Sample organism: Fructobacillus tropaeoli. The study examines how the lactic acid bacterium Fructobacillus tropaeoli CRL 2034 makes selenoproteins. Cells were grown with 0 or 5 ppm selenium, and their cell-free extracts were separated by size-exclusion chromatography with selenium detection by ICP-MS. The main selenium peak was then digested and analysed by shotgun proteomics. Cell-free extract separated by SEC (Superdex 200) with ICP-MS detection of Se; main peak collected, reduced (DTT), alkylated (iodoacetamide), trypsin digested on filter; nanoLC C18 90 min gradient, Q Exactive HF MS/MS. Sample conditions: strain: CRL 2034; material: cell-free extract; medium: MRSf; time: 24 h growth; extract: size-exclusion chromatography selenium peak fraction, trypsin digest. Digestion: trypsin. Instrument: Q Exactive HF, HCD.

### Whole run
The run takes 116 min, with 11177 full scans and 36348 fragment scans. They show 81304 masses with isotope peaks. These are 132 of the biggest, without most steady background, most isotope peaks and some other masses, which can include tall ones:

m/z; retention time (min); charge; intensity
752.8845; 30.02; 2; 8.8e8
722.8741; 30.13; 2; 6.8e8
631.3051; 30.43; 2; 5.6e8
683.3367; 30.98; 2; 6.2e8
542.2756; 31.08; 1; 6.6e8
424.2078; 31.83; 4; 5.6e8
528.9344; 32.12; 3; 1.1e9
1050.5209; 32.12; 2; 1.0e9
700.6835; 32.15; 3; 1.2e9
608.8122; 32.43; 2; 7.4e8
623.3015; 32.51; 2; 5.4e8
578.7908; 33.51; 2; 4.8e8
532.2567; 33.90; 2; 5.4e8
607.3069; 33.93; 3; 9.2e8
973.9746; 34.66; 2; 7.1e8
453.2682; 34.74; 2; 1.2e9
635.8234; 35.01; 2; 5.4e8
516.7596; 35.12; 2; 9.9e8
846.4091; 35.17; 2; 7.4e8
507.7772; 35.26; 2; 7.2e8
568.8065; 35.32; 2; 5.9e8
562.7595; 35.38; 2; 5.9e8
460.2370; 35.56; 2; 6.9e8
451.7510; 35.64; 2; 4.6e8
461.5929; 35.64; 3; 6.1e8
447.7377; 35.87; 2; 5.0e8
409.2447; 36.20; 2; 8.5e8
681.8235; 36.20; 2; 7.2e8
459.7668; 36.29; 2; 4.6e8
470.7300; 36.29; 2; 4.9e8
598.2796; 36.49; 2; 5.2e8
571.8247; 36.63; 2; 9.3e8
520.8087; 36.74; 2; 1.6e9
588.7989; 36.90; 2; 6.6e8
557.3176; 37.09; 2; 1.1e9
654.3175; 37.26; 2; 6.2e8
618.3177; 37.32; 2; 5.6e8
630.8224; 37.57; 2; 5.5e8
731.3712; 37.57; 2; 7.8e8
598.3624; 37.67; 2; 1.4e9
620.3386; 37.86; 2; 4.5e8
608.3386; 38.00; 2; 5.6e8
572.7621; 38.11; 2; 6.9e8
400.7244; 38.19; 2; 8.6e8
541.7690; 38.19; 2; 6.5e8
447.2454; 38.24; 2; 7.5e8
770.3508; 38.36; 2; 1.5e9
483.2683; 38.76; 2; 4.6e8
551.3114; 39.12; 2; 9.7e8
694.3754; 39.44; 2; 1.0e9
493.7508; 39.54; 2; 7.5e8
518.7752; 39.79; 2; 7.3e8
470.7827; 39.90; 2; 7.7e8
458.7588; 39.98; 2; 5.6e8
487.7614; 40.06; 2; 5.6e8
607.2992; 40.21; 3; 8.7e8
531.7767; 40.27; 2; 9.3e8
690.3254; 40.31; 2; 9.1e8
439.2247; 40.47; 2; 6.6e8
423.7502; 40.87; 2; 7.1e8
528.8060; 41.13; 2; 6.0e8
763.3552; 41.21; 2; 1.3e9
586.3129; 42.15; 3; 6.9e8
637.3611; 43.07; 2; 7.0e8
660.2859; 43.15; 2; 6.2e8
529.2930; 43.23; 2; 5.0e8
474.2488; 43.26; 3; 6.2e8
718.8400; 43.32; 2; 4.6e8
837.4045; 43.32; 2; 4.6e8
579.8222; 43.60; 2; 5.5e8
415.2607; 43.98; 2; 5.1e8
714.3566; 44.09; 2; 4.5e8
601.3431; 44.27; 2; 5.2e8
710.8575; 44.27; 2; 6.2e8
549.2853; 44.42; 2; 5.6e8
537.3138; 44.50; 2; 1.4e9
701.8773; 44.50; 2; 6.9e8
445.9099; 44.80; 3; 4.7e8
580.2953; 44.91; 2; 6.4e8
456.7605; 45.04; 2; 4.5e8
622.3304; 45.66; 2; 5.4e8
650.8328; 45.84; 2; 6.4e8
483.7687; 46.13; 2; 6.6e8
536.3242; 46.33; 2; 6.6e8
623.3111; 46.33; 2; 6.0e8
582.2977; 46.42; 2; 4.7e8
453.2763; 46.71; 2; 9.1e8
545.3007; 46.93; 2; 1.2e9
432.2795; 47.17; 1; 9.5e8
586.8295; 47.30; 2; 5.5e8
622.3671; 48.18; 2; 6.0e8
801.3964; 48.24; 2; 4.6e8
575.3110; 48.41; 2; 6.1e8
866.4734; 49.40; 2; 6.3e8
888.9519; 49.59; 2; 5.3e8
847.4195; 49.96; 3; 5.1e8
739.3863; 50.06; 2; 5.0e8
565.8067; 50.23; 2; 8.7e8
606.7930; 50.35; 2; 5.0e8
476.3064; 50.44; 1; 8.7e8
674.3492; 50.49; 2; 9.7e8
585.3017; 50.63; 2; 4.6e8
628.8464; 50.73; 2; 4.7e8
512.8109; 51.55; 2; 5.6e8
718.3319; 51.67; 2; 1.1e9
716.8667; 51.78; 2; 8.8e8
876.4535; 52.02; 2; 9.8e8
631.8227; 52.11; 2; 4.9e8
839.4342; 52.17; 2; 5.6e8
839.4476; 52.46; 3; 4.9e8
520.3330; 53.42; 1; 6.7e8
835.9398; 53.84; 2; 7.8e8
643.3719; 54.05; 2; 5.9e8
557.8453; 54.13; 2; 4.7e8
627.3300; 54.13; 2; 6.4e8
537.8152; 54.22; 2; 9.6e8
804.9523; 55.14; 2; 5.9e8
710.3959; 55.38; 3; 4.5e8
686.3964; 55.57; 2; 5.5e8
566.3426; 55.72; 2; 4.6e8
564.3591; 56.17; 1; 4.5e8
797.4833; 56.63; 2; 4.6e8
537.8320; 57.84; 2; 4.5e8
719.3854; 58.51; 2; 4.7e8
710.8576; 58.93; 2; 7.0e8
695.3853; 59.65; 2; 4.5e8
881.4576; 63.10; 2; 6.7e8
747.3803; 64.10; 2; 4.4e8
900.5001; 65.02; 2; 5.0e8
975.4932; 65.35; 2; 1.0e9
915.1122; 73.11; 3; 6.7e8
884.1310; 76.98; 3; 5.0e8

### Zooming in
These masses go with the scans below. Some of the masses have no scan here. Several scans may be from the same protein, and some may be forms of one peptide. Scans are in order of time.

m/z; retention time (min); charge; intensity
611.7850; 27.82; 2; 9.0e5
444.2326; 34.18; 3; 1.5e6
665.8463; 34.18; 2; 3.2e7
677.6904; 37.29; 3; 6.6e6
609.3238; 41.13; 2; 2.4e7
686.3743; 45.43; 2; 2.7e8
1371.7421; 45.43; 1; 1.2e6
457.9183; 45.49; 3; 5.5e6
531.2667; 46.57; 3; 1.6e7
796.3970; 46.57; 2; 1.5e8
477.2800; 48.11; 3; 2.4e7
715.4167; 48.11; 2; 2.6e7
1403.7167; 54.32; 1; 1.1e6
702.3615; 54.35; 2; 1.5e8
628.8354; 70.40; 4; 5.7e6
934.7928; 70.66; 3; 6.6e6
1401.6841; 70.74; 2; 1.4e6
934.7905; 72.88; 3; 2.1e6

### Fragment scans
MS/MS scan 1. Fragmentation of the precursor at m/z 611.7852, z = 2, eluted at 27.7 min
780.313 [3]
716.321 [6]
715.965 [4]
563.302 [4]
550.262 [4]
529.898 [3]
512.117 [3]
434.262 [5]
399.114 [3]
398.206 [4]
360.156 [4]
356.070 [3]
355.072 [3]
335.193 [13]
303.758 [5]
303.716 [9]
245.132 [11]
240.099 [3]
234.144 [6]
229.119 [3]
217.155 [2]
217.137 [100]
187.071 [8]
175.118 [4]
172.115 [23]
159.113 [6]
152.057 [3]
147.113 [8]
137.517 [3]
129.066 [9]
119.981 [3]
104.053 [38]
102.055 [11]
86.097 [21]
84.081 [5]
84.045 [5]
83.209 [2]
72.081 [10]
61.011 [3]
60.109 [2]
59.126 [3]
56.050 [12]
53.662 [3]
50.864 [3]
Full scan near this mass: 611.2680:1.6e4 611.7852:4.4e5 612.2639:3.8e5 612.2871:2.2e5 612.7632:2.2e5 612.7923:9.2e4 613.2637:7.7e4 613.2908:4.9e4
Peak labels: y1 +K 147.113, y2 +S 234.144, y3 +T 335.193, y4 +V 434.262, y5 +E 563.302, b2 +MI 245.132, b3 +D 360.156, a2 217.137, int(GE) 187.071, int(ID) 229.119, Imm-V 72.081, Imm-E-H2O 84.045, Imm-K-NH3 84.081, Imm-L/I 86.097, Imm-E 102.055, Imm-M 104.053
Peptide: MIDNGEEVTSK
Assignment confidence: near certain
Not ruled out: none
Source protein: Glucokinase (FTRO_0030260, A0A3F3H0D9)

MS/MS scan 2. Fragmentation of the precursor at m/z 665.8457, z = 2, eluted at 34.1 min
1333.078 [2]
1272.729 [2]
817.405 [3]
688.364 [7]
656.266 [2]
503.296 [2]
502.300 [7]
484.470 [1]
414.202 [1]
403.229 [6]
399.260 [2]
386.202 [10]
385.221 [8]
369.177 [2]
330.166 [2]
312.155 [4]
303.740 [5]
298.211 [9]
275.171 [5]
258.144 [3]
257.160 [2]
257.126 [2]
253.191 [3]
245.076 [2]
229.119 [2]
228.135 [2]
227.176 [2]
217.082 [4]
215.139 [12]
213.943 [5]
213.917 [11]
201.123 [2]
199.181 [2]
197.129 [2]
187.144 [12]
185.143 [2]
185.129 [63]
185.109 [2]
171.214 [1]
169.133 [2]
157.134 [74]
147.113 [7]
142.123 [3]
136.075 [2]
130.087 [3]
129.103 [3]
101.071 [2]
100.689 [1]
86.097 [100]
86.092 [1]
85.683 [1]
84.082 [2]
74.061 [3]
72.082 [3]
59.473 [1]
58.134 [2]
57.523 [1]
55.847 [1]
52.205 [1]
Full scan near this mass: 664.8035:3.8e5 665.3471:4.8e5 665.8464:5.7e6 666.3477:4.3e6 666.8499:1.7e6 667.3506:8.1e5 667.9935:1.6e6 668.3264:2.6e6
Peak labels: y1 +K 147.113, y2 +Q 275.171, y3 +Q 403.229, y4 +V 502.300, y6 +GE 688.364, y7 +E 817.405, b2 +AI 185.129, b3 +L 298.211, b4 +T 399.260, y1-H2O 129.103, y1-NH3 130.087, y2-H2O 257.160, y2-NH3 258.144, y3-H2O 385.221, y3-NH3 386.202, a2 157.134, int(LT-CO) 187.144, int(LT-H2O) 197.129, int(IL-CO) 199.181, int(EV-CO) 201.123, int(LT) 215.139, int(TD) 217.082, int(IL) 227.176, int(VQ) 228.135, int(EV) 229.119, int(DE) 245.076, int(QQ) 257.126, int(LTD-H2O) 312.155, int(LTD) 330.166, Imm-V 72.082, Imm-T 74.061, Imm-K-NH3 84.082, Imm-L/I 86.097, Imm-Q 101.071
Peptide: AILTDEGEVQQK
Assignment confidence: near certain
Not ruled out: none
Source protein: Glucokinase (FTRO_0030260, A0A3F3H0D9)

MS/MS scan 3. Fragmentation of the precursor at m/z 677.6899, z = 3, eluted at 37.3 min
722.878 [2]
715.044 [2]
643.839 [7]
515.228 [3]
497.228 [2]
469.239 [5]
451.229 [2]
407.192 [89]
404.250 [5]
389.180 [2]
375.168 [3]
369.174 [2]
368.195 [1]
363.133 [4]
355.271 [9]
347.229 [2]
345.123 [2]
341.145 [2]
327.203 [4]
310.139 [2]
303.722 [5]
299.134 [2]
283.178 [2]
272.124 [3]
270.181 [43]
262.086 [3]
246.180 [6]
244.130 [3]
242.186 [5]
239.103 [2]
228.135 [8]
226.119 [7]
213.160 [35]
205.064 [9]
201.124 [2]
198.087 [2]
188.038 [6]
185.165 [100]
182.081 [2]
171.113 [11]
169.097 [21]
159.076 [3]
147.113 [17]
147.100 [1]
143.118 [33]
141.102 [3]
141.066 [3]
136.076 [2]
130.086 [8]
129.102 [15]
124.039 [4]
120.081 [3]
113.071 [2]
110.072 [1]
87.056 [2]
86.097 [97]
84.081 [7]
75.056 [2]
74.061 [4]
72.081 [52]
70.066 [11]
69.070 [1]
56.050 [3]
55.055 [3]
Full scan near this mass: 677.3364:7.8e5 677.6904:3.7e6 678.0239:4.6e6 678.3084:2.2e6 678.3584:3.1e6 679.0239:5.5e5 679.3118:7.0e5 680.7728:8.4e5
Peak labels: y1 +K 147.113, y1++ 74.061, y2 +V 246.180, y3 +T 347.229, y4 +G 404.250, y12++ 643.839, y14++ +GT 722.878, b2 +VI 213.160, b3 +G 270.181, y1-H2O 129.102, y1-NH3 130.086, a2 185.165, a3 242.186, int(GT-H2O) 141.066, int(IG-CO) 143.118, int(GT) 159.076, int(IG) 171.113, int(TV) 201.124, int(GM(+15.99)) 205.064, int(GIG) 228.135, int(GM(+15.99)G) 262.086, int(GM(+15.99)GT) 363.133, int(GIGM(+15.99)) 375.168, int(PGTVN) 469.239, Imm-P 70.066, Imm-V 72.081, Imm-K-NH3 84.081, Imm-L/I 86.097, Imm-N 87.056
Peptide: VIGIGM(+15.99)GTPGTVNREEGTVK
Assignment confidence: very likely
Not ruled out: none
Source protein: Glucokinase (FTRO_0030260, A0A3F3H0D9)

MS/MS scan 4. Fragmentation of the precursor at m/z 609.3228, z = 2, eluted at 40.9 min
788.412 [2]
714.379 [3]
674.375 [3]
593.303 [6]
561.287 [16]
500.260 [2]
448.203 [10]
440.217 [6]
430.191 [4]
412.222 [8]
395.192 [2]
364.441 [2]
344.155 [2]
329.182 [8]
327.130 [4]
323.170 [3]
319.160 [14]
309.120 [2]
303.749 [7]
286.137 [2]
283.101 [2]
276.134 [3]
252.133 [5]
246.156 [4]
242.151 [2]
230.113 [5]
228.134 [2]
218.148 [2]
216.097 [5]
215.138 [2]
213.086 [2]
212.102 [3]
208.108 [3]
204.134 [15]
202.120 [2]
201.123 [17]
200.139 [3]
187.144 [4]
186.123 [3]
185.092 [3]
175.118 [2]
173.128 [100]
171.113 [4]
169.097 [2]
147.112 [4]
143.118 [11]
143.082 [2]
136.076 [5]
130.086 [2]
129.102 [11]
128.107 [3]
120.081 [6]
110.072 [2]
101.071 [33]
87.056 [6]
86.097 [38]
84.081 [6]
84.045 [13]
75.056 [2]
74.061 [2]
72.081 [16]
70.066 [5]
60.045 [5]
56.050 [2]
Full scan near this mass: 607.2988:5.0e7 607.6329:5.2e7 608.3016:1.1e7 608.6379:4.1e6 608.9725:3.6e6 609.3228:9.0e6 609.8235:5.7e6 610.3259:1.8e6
Peak labels: y1 +K 147.112, y2 +G 204.134, y3 +D 319.160, y4 +E 448.203, y5 +L 561.287, y6 +I 674.375, y7 +N 788.412, b2 +SI 201.123, b3 +Q 329.182, y1-H2O 129.102, y1-NH3 130.086, y2-H2O 186.123, y4-H2O 430.191, y9-H2O++ 500.260, b4-H2O 412.222, a1 60.045, a2 173.128, int(NI-CO) 200.139, int(QT-CO) 202.120, int(QT-H2O) 212.102, int(TN) 216.097, int(NI) 228.134, int(QT) 230.113, int(IQ) 242.151, int(QTN) 344.155, Imm-T 74.061, Imm-E-H2O 84.045, Imm-K-NH3 84.081, Imm-L/I 86.097, Imm-N 87.056, Imm-Q 101.071
Peptide: SIQTNILEDGK
Assignment confidence: near certain
Not ruled out: none
Source protein: Glucokinase (FTRO_0030260, A0A3F3H0D9)

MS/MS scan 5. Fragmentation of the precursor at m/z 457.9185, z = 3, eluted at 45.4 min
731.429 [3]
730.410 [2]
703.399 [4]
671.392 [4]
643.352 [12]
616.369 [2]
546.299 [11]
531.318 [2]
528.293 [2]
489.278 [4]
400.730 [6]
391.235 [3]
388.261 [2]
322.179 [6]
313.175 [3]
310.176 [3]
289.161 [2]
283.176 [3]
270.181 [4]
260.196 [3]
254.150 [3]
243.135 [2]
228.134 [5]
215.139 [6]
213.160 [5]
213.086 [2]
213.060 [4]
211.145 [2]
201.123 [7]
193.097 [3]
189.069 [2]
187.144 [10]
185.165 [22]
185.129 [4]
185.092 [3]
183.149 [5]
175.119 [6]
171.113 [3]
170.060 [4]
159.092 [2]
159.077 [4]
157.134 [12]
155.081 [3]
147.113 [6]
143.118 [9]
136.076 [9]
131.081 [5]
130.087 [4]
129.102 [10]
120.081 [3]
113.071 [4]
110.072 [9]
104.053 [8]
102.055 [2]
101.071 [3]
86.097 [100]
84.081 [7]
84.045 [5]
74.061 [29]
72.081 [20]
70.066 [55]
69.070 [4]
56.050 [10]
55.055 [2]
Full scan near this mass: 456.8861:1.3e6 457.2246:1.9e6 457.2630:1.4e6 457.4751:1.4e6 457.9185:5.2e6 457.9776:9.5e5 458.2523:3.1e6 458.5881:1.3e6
Peak labels: y1 +R 175.119, y2 +N 289.161, y4 +TV 489.278, y5 +G 546.299, y6 +P 643.352, y6++ 322.179, b2 +VI 213.160, b3 +G 270.181, y5-H2O 528.293, y6-H2O++ 313.175, a2 185.165, int(GT-CO) 131.081, int(IG-CO) 143.118, int(PG) 155.081, int(GT) 159.077, int(IG) 171.113, int(GM) 189.069, int(TV) 201.123, int(GIG) 228.134, Imm-P 70.066, Imm-V 72.081, Imm-T 74.061, Imm-L/I 86.097, Imm-M 104.053
Peptide: VIGIGMGTPGTVNR
Assignment confidence: near certain
Not ruled out: none
Source protein: Glucokinase (FTRO_0030260, A0A3F3H0D9)

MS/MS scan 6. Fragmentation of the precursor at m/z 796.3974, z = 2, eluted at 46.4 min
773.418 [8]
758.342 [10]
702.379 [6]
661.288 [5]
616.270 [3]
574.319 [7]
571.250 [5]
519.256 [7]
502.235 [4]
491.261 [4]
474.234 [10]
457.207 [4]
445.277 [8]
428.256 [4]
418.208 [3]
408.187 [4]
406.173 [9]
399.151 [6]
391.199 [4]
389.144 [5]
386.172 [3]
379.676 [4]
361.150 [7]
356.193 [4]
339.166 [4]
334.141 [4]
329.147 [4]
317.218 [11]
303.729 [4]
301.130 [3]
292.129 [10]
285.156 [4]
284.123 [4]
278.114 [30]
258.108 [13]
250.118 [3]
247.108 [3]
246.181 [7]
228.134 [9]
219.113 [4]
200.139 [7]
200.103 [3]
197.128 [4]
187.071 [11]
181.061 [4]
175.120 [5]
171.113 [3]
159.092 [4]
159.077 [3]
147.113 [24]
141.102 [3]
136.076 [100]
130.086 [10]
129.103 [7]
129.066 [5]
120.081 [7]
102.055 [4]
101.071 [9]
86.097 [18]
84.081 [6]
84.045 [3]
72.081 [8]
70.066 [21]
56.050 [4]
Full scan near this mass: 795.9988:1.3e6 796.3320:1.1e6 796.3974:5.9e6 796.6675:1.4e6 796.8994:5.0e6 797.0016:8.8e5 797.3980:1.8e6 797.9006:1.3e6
Peak labels: y1 +K 147.113, y2 +V 246.181, y3 +A 317.218, y4 +Q 445.277, y5 +E 574.319, y6 +Q 702.379, y7 +A 773.418, b2 +GA 129.066, b3 +Y 292.129, b4 +N 406.173, b5 +L 519.256, y1-H2O 129.103, y1-NH3 130.086, b4-NH3 389.144, b5-NH3 502.235, b6-NH3 616.270, a2 101.071, a5 491.261, int(AV) 171.113, int(AQ) 200.103, int(NL-CO) 200.139, int(NL) 228.134, int(YN-CO) 250.118, int(QE) 258.108, int(YN) 278.114, int(NW) 301.130, int(AQE) 329.147, int(YNL) 391.199, int(AQEQ) 457.207, Imm-V 72.081, Imm-E-H2O 84.045, Imm-K-NH3 84.081, Imm-L/I 86.097, Imm-E 102.055, Imm-Y 136.076, Imm-W 159.092
Peptide: GAYNLNWAQEQAVK
Assignment confidence: near certain
Not ruled out: none
Source protein: Glucokinase (FTRO_0030260, A0A3F3H0D9)

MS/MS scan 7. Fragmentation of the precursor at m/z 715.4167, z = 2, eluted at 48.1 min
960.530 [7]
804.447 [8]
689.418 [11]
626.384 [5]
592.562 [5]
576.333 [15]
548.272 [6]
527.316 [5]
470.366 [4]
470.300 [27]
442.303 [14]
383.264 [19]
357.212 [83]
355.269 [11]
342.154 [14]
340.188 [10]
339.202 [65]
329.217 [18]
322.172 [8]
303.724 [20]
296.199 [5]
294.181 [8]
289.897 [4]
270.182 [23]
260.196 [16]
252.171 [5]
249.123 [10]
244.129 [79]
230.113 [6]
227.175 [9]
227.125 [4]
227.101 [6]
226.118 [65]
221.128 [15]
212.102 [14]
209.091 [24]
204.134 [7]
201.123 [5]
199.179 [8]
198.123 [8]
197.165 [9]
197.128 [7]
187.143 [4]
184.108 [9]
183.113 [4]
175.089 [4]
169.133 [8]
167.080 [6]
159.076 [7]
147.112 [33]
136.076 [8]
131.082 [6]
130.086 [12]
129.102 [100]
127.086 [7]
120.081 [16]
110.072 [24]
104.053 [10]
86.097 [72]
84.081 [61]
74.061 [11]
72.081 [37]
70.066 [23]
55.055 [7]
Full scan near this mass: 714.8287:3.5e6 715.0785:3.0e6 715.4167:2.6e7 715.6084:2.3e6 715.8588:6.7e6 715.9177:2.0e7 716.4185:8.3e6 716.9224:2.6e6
Peak labels: y1 +K 147.112, y2 +I 260.196, y6 576.333, y7 +L 689.418, y8 +D 804.447, y10 +GV 960.530, b2 +DK 244.129, b3 +L 357.212, b4 +I 470.300, b5 +G 527.316, b6 +V 626.384, y1-H2O 129.102, y1-NH3 130.086, b2-H2O 226.118, b2-NH3 227.101, b3-H2O 339.202, b3-NH3 340.188, a3 329.217, a4 442.303, int(GT-CO) 131.082, int(GT) 159.076, int(LI-CO) 199.179, int(LI) 227.175, int(IGV) 270.182, int(KLI) 355.269, int(LIGV) 383.264, Imm-V 72.081, Imm-T 74.061, Imm-K-NH3 84.081, Imm-L/I 86.097
Peptide: DKLIGVDLGGTTIK
Assignment confidence: near certain
Not ruled out: none
Source protein: Glucokinase (FTRO_0030260, A0A3F3H0D9)

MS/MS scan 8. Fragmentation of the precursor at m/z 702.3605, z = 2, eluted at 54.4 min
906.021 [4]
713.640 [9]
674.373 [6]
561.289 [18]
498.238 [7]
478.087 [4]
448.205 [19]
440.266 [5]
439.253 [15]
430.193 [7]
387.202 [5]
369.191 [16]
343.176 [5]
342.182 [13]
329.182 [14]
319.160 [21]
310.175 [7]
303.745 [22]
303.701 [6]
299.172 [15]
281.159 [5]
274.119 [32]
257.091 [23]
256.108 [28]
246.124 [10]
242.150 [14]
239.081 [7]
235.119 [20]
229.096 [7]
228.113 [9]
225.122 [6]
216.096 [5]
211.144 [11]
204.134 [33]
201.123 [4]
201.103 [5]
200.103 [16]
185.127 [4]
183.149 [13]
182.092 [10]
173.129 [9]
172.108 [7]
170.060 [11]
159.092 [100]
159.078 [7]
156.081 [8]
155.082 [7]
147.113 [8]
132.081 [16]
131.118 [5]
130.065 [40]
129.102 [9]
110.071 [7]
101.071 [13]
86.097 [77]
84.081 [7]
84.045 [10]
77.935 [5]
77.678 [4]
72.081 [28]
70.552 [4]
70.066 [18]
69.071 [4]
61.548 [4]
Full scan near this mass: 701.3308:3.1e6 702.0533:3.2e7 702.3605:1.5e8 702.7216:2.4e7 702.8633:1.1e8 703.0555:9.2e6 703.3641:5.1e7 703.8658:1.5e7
Against scan 4, the neutral mass is about 186.08 Da heavier. The peaks in common include scan 4's y1, y2, y3, y4, y5 and y6. Shifted by that mass: that scan's b2 to 387.202 (b3 here).
Peak labels: y1 +K 147.113, y2 +G 204.134, y3 +D 319.160, y4 +E 448.205, y5 +L 561.289, y6 +I 674.373, b2 +WS 274.119, b3 +I 387.202, y1-H2O 129.102, y4-H2O 430.193, b2-H2O 256.108, b3-H2O 369.191, b4-NH3 498.238, a2 246.124, int(SI-CO) 173.129, int(SI) 201.123, int(TN) 216.096, int(IQ) 242.150, int(SIQ) 329.182, Imm-E-H2O 84.045, Imm-K-NH3 84.081, Imm-L/I 86.097, Imm-Q 101.071, Imm-W 159.092
Peptide: WSIQTNILEDGK
Assignment confidence: near certain
Not ruled out: none
Source protein: Glucokinase (FTRO_0030260, A0A3F3H0D9)

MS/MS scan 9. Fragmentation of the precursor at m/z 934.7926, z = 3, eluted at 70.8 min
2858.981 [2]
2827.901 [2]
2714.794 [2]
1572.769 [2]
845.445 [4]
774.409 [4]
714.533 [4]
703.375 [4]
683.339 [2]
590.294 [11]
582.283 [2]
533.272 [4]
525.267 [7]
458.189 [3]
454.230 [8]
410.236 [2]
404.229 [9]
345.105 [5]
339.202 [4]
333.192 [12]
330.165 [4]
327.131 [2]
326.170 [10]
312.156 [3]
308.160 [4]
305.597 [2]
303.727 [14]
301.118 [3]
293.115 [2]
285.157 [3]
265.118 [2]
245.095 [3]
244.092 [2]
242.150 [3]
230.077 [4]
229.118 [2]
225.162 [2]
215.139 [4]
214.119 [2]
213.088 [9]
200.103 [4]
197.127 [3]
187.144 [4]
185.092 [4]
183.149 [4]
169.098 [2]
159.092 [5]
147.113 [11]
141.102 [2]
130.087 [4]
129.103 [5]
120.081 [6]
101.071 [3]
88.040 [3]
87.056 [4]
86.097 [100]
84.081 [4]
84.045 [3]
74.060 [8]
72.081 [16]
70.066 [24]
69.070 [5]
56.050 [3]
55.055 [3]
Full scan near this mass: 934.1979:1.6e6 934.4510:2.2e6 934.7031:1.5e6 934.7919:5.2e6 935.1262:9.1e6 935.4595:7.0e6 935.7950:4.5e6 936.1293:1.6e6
Peak labels: y1 +K 147.113, y1++ 74.060, y2 +W 333.192, y3 +A 404.229, y4 +E 533.272, y5 +G 590.294, y6 +L 703.375, y7 +A 774.409, y8 +A 845.445, b2 +DP 213.088, b3 +I 326.170, b4 +Q 454.230, b5 +A 525.267, b6 +G 582.283, b7 +T 683.339, y1-H2O 129.103, y1-NH3 130.087, b3-H2O 308.160, a1 88.040, a2 185.092, int(LT-CO) 187.144, int(LT-H2O) 197.127, int(QA) 200.103, int(NV) 214.119, int(LT) 215.139, int(DL) 229.118, int(DN) 230.077, int(IQ) 242.150, int(ANV) 285.157, int(DLT-H2O) 312.156, int(DLT) 330.165, int(PIQ) 339.202, int(DND) 345.105, int(IDND) 458.189, Imm-P 70.066, Imm-V 72.081, Imm-E-H2O 84.045, Imm-K-NH3 84.081, Imm-L/I 86.097, Imm-N 87.056, Imm-Q 101.071, Imm-F 120.081, Imm-W 159.092
Peptide: DPIQAGTGFDLTIDNDANVAALGEAWK
Assignment confidence: near certain
Not ruled out: none
Source protein: Glucokinase (FTRO_0030260, A0A3F3H0D9)

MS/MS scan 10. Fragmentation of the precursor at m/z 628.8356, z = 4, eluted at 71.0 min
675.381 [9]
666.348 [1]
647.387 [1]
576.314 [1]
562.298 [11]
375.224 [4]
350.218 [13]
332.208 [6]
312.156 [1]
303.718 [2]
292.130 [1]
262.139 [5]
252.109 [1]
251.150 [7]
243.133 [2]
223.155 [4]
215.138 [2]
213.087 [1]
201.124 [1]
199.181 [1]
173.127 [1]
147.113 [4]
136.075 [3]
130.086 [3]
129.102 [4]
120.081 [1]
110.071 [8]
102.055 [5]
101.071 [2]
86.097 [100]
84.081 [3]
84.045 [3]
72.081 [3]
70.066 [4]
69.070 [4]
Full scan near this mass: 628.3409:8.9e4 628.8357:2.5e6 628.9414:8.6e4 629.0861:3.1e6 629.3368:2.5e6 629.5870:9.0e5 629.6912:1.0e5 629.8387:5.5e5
Peak labels: y1 +K 147.113, y2 +D 262.139, y3 +L 375.224, y5 +YQ 666.348, b2 +HI 251.150, b3 +V 350.218, b5 +PD 562.298, b6 +I 675.381, y1-H2O 129.102, y1-NH3 130.086, b3-H2O 332.208, a2 223.155, a6 647.387, int(SI-CO) 173.127, int(SI) 201.124, int(PD) 213.087, int(IE-CO) 215.138, int(IE) 243.133, int(NH) 252.109, int(YQ) 292.130, int(VPD) 312.156, Imm-P 70.066, Imm-V 72.081, Imm-E-H2O 84.045, Imm-K-NH3 84.081, Imm-L/I 86.097, Imm-Q 101.071, Imm-E 102.055, Imm-H 110.071, Imm-Y 136.075
Peptide: HIVPDIIESINHHLDLYQLDK
Assignment confidence: very likely
Not ruled out: none
Source protein: Glucokinase (FTRO_0030260, A0A3F3H0D9)

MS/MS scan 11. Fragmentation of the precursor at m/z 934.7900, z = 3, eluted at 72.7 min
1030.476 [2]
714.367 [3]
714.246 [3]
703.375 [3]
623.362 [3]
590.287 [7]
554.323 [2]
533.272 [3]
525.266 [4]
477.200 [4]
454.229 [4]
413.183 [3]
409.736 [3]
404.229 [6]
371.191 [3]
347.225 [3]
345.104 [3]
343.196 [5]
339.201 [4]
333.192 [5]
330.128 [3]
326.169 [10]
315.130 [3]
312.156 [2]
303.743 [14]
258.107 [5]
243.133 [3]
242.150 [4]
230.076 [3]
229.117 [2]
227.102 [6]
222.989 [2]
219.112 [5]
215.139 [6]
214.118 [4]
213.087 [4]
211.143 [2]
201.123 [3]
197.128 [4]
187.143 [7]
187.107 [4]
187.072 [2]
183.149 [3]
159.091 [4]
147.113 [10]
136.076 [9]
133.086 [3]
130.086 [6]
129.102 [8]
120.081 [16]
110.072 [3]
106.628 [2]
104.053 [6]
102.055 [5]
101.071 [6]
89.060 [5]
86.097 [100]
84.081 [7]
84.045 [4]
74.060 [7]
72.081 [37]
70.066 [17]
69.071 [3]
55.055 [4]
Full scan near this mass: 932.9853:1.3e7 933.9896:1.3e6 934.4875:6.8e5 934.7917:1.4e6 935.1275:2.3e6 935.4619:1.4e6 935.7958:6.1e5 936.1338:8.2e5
Same precursor as scan 9, but 2 min later. The peaks in common include scan 9's b5, y1, y1++, y2, y3, y4, y5 and y6.
Peak labels: y1 +K 147.113, y1++ 74.060, y2 +W 333.192, y3 +A 404.229, y4 +E 533.272, y5 +G 590.287, y6 +L 703.375, b2 +DP 213.087, b3 +I 326.169, b4 +Q 454.229, b5 +A 525.266, y1-H2O 129.102, y1-NH3 130.086, int(PI-CO) 183.149, int(DA) 187.072, int(LT-CO) 187.143, int(LT-H2O) 197.128, int(DL-CO) 201.123, int(PI) 211.143, int(NV) 214.118, int(LT) 215.139, int(DL) 229.117, int(DN) 230.076, int(IQ) 242.150, int(GEA) 258.107, int(PIQ) 339.201, int(DND) 345.104, int(ALGE) 371.191, Imm-P 70.066, Imm-V 72.081, Imm-E-H2O 84.045, Imm-K-NH3 84.081, Imm-L/I 86.097, Imm-Q 101.071, Imm-E 102.055, Imm-F 120.081, Imm-W 159.091
Peptide: DPIQAGTGFDLTIDNDANVAALGEAWK
Assignment confidence: very likely
Not ruled out: none
Source protein: Glucokinase (FTRO_0030260, A0A3F3H0D9)

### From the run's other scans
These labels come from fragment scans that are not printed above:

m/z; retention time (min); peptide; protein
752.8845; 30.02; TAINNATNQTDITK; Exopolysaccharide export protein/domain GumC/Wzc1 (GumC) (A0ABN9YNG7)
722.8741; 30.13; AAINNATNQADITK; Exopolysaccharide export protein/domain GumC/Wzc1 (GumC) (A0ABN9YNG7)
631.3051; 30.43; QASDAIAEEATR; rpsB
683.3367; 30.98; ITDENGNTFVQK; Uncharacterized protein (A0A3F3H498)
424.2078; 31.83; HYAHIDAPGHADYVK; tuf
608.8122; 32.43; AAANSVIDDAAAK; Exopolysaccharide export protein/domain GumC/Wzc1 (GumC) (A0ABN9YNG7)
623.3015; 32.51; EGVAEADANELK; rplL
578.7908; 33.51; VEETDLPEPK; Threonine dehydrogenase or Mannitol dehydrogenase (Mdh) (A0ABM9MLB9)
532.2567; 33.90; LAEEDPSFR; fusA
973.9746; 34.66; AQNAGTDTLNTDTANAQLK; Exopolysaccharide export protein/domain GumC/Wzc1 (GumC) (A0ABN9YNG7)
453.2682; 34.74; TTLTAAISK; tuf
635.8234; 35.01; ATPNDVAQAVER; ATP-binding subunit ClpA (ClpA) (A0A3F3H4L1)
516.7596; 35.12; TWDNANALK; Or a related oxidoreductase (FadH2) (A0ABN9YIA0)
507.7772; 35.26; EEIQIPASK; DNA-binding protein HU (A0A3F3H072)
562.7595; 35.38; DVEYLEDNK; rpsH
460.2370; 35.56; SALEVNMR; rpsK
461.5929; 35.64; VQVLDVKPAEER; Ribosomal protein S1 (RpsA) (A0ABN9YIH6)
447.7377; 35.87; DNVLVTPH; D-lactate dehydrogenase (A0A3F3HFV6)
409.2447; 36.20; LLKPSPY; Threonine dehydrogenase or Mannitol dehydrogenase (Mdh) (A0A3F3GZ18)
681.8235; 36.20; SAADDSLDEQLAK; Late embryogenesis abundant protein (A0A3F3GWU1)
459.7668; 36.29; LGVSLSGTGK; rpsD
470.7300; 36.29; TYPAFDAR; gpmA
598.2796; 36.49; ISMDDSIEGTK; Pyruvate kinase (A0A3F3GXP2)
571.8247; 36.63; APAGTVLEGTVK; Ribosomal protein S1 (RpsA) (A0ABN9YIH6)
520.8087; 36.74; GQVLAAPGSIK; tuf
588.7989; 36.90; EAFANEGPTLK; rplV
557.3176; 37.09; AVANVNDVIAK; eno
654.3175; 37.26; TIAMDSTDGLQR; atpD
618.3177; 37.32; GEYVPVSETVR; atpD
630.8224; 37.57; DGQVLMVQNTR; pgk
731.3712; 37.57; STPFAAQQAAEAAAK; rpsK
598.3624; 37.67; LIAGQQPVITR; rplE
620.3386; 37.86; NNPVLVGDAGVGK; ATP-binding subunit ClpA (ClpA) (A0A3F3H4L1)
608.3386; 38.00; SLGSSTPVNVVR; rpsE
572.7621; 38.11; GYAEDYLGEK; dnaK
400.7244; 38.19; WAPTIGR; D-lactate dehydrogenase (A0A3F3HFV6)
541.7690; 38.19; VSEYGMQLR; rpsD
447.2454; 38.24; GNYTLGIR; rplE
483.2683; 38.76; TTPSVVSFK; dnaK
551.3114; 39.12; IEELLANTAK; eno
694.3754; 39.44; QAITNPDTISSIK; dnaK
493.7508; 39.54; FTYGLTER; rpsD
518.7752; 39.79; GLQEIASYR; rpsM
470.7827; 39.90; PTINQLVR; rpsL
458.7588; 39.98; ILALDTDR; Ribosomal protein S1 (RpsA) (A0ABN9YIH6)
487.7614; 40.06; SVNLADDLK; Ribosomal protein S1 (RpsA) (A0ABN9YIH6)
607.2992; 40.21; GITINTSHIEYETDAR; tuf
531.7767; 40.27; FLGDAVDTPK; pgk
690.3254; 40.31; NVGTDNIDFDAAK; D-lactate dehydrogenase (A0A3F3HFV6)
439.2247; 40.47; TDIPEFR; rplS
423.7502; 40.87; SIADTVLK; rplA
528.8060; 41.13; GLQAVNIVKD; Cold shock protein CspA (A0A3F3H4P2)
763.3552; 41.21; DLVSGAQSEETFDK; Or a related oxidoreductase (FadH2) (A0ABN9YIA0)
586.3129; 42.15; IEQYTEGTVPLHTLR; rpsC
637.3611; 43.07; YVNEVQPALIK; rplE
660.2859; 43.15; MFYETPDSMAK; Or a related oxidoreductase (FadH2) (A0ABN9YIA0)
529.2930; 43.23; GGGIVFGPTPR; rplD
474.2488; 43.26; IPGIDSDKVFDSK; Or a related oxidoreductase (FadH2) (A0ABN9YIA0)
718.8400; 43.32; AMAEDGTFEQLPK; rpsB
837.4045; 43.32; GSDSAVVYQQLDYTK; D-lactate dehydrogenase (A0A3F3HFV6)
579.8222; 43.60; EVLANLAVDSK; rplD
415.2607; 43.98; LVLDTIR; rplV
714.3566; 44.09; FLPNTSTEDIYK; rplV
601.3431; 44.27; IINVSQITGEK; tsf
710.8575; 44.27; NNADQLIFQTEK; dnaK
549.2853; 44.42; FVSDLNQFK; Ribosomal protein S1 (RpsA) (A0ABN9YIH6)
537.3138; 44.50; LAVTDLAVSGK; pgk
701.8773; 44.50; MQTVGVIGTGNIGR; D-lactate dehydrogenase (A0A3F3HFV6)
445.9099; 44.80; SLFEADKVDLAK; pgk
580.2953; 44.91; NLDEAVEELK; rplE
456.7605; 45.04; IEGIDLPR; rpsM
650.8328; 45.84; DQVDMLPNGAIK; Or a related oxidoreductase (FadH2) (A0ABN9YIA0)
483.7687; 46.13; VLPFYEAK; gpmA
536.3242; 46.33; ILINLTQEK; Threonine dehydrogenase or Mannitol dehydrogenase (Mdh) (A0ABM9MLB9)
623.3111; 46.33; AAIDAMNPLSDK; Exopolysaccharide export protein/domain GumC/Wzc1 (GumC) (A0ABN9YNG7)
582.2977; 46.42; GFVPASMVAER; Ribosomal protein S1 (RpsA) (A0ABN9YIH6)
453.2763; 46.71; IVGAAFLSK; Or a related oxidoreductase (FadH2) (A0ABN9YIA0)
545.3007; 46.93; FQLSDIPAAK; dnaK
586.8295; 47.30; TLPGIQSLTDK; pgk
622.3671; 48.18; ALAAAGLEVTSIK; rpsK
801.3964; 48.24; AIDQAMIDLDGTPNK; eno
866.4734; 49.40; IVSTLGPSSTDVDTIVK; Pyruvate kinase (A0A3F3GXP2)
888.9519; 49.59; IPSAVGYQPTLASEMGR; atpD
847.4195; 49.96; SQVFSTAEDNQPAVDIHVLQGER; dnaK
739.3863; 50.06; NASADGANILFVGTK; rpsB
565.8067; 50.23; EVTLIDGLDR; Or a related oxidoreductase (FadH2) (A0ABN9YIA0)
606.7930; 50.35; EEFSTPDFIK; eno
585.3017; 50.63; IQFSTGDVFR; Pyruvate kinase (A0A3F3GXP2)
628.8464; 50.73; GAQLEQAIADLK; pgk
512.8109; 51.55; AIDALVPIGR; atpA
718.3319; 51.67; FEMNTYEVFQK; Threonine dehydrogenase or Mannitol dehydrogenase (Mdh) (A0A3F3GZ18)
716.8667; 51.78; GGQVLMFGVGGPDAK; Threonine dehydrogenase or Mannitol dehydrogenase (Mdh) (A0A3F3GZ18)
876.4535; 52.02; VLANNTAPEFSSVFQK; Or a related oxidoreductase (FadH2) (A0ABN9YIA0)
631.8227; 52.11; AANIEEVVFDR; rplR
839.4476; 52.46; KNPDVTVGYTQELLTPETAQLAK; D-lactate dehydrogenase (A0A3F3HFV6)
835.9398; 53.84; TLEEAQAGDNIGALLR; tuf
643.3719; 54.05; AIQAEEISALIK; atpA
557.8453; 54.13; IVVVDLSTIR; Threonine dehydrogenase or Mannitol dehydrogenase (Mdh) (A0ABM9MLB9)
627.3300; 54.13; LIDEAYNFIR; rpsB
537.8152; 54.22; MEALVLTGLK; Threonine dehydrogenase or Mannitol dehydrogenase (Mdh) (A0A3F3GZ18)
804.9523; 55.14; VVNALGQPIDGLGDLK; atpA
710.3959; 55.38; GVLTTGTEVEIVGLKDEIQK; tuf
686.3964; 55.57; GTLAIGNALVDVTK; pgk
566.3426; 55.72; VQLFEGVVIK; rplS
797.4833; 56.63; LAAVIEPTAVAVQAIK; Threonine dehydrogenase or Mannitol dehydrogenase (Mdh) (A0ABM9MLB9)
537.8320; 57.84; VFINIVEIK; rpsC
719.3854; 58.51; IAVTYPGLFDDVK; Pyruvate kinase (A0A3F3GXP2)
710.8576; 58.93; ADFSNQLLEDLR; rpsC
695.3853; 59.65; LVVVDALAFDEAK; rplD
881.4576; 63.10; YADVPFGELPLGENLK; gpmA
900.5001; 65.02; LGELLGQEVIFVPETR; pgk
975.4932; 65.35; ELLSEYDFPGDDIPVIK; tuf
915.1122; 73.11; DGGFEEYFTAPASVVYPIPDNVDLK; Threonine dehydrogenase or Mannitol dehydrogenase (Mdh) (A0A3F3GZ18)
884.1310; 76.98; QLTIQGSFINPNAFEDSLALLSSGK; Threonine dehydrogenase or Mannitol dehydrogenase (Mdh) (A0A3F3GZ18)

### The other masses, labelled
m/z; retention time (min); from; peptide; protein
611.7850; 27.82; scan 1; MIDNGEEVTSK; Glucokinase (A0A3F3H0D9)
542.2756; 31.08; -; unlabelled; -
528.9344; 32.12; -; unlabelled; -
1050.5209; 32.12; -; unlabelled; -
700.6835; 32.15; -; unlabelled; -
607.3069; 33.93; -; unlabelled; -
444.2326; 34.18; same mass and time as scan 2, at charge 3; AILTDEGEVQQK; Glucokinase (A0A3F3H0D9)
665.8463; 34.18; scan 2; AILTDEGEVQQK; Glucokinase (A0A3F3H0D9)
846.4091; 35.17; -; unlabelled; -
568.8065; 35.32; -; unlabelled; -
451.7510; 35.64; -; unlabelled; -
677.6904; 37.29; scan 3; VIGIGM(+15.99)GTPGTVNREEGTVK; Glucokinase (A0A3F3H0D9)
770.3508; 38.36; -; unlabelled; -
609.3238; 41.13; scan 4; SIQTNILEDGK; Glucokinase (A0A3F3H0D9)
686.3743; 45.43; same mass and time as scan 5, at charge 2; VIGIGMGTPGTVNR; Glucokinase (A0A3F3H0D9)
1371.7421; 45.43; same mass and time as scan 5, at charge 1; VIGIGMGTPGTVNR; Glucokinase (A0A3F3H0D9)
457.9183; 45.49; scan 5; VIGIGMGTPGTVNR; Glucokinase (A0A3F3H0D9)
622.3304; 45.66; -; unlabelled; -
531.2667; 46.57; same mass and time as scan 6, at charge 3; GAYNLNWAQEQAVK; Glucokinase (A0A3F3H0D9)
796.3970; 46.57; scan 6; GAYNLNWAQEQAVK; Glucokinase (A0A3F3H0D9)
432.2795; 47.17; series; likely an ethoxylated polymer, one of a series 44.026 Da apart in neutral mass; -
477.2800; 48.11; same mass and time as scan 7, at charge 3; DKLIGVDLGGTTIK; Glucokinase (A0A3F3H0D9)
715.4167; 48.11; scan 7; DKLIGVDLGGTTIK; Glucokinase (A0A3F3H0D9)
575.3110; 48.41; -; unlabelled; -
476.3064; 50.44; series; likely an ethoxylated polymer, one of a series 44.026 Da apart in neutral mass; -
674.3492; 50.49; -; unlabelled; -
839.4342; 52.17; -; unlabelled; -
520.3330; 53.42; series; likely an ethoxylated polymer, one of a series 44.026 Da apart in neutral mass; -
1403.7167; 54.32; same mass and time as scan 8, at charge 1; WSIQTNILEDGK; Glucokinase (A0A3F3H0D9)
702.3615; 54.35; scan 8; WSIQTNILEDGK; Glucokinase (A0A3F3H0D9)
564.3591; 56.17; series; likely an ethoxylated polymer, one of a series 44.026 Da apart in neutral mass; -
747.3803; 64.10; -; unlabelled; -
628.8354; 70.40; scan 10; HIVPDIIESINHHLDLYQLDK; Glucokinase (A0A3F3H0D9)
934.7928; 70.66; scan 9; DPIQAGTGFDLTIDNDANVAALGEAWK; Glucokinase (A0A3F3H0D9)
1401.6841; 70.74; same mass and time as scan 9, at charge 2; DPIQAGTGFDLTIDNDANVAALGEAWK; Glucokinase (A0A3F3H0D9)
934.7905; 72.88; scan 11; DPIQAGTGFDLTIDNDANVAALGEAWK; Glucokinase (A0A3F3H0D9)

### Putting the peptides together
- Scans 1, 2, 3, 4, 5, 6, 7, 8, 9, 10 and 11: 10 peptides of Glucokinase (FTRO_0030260, A0A3F3H0D9). These scans cover residues 4-17, 19-63, 66-126 and 214-224 of its 326 residues.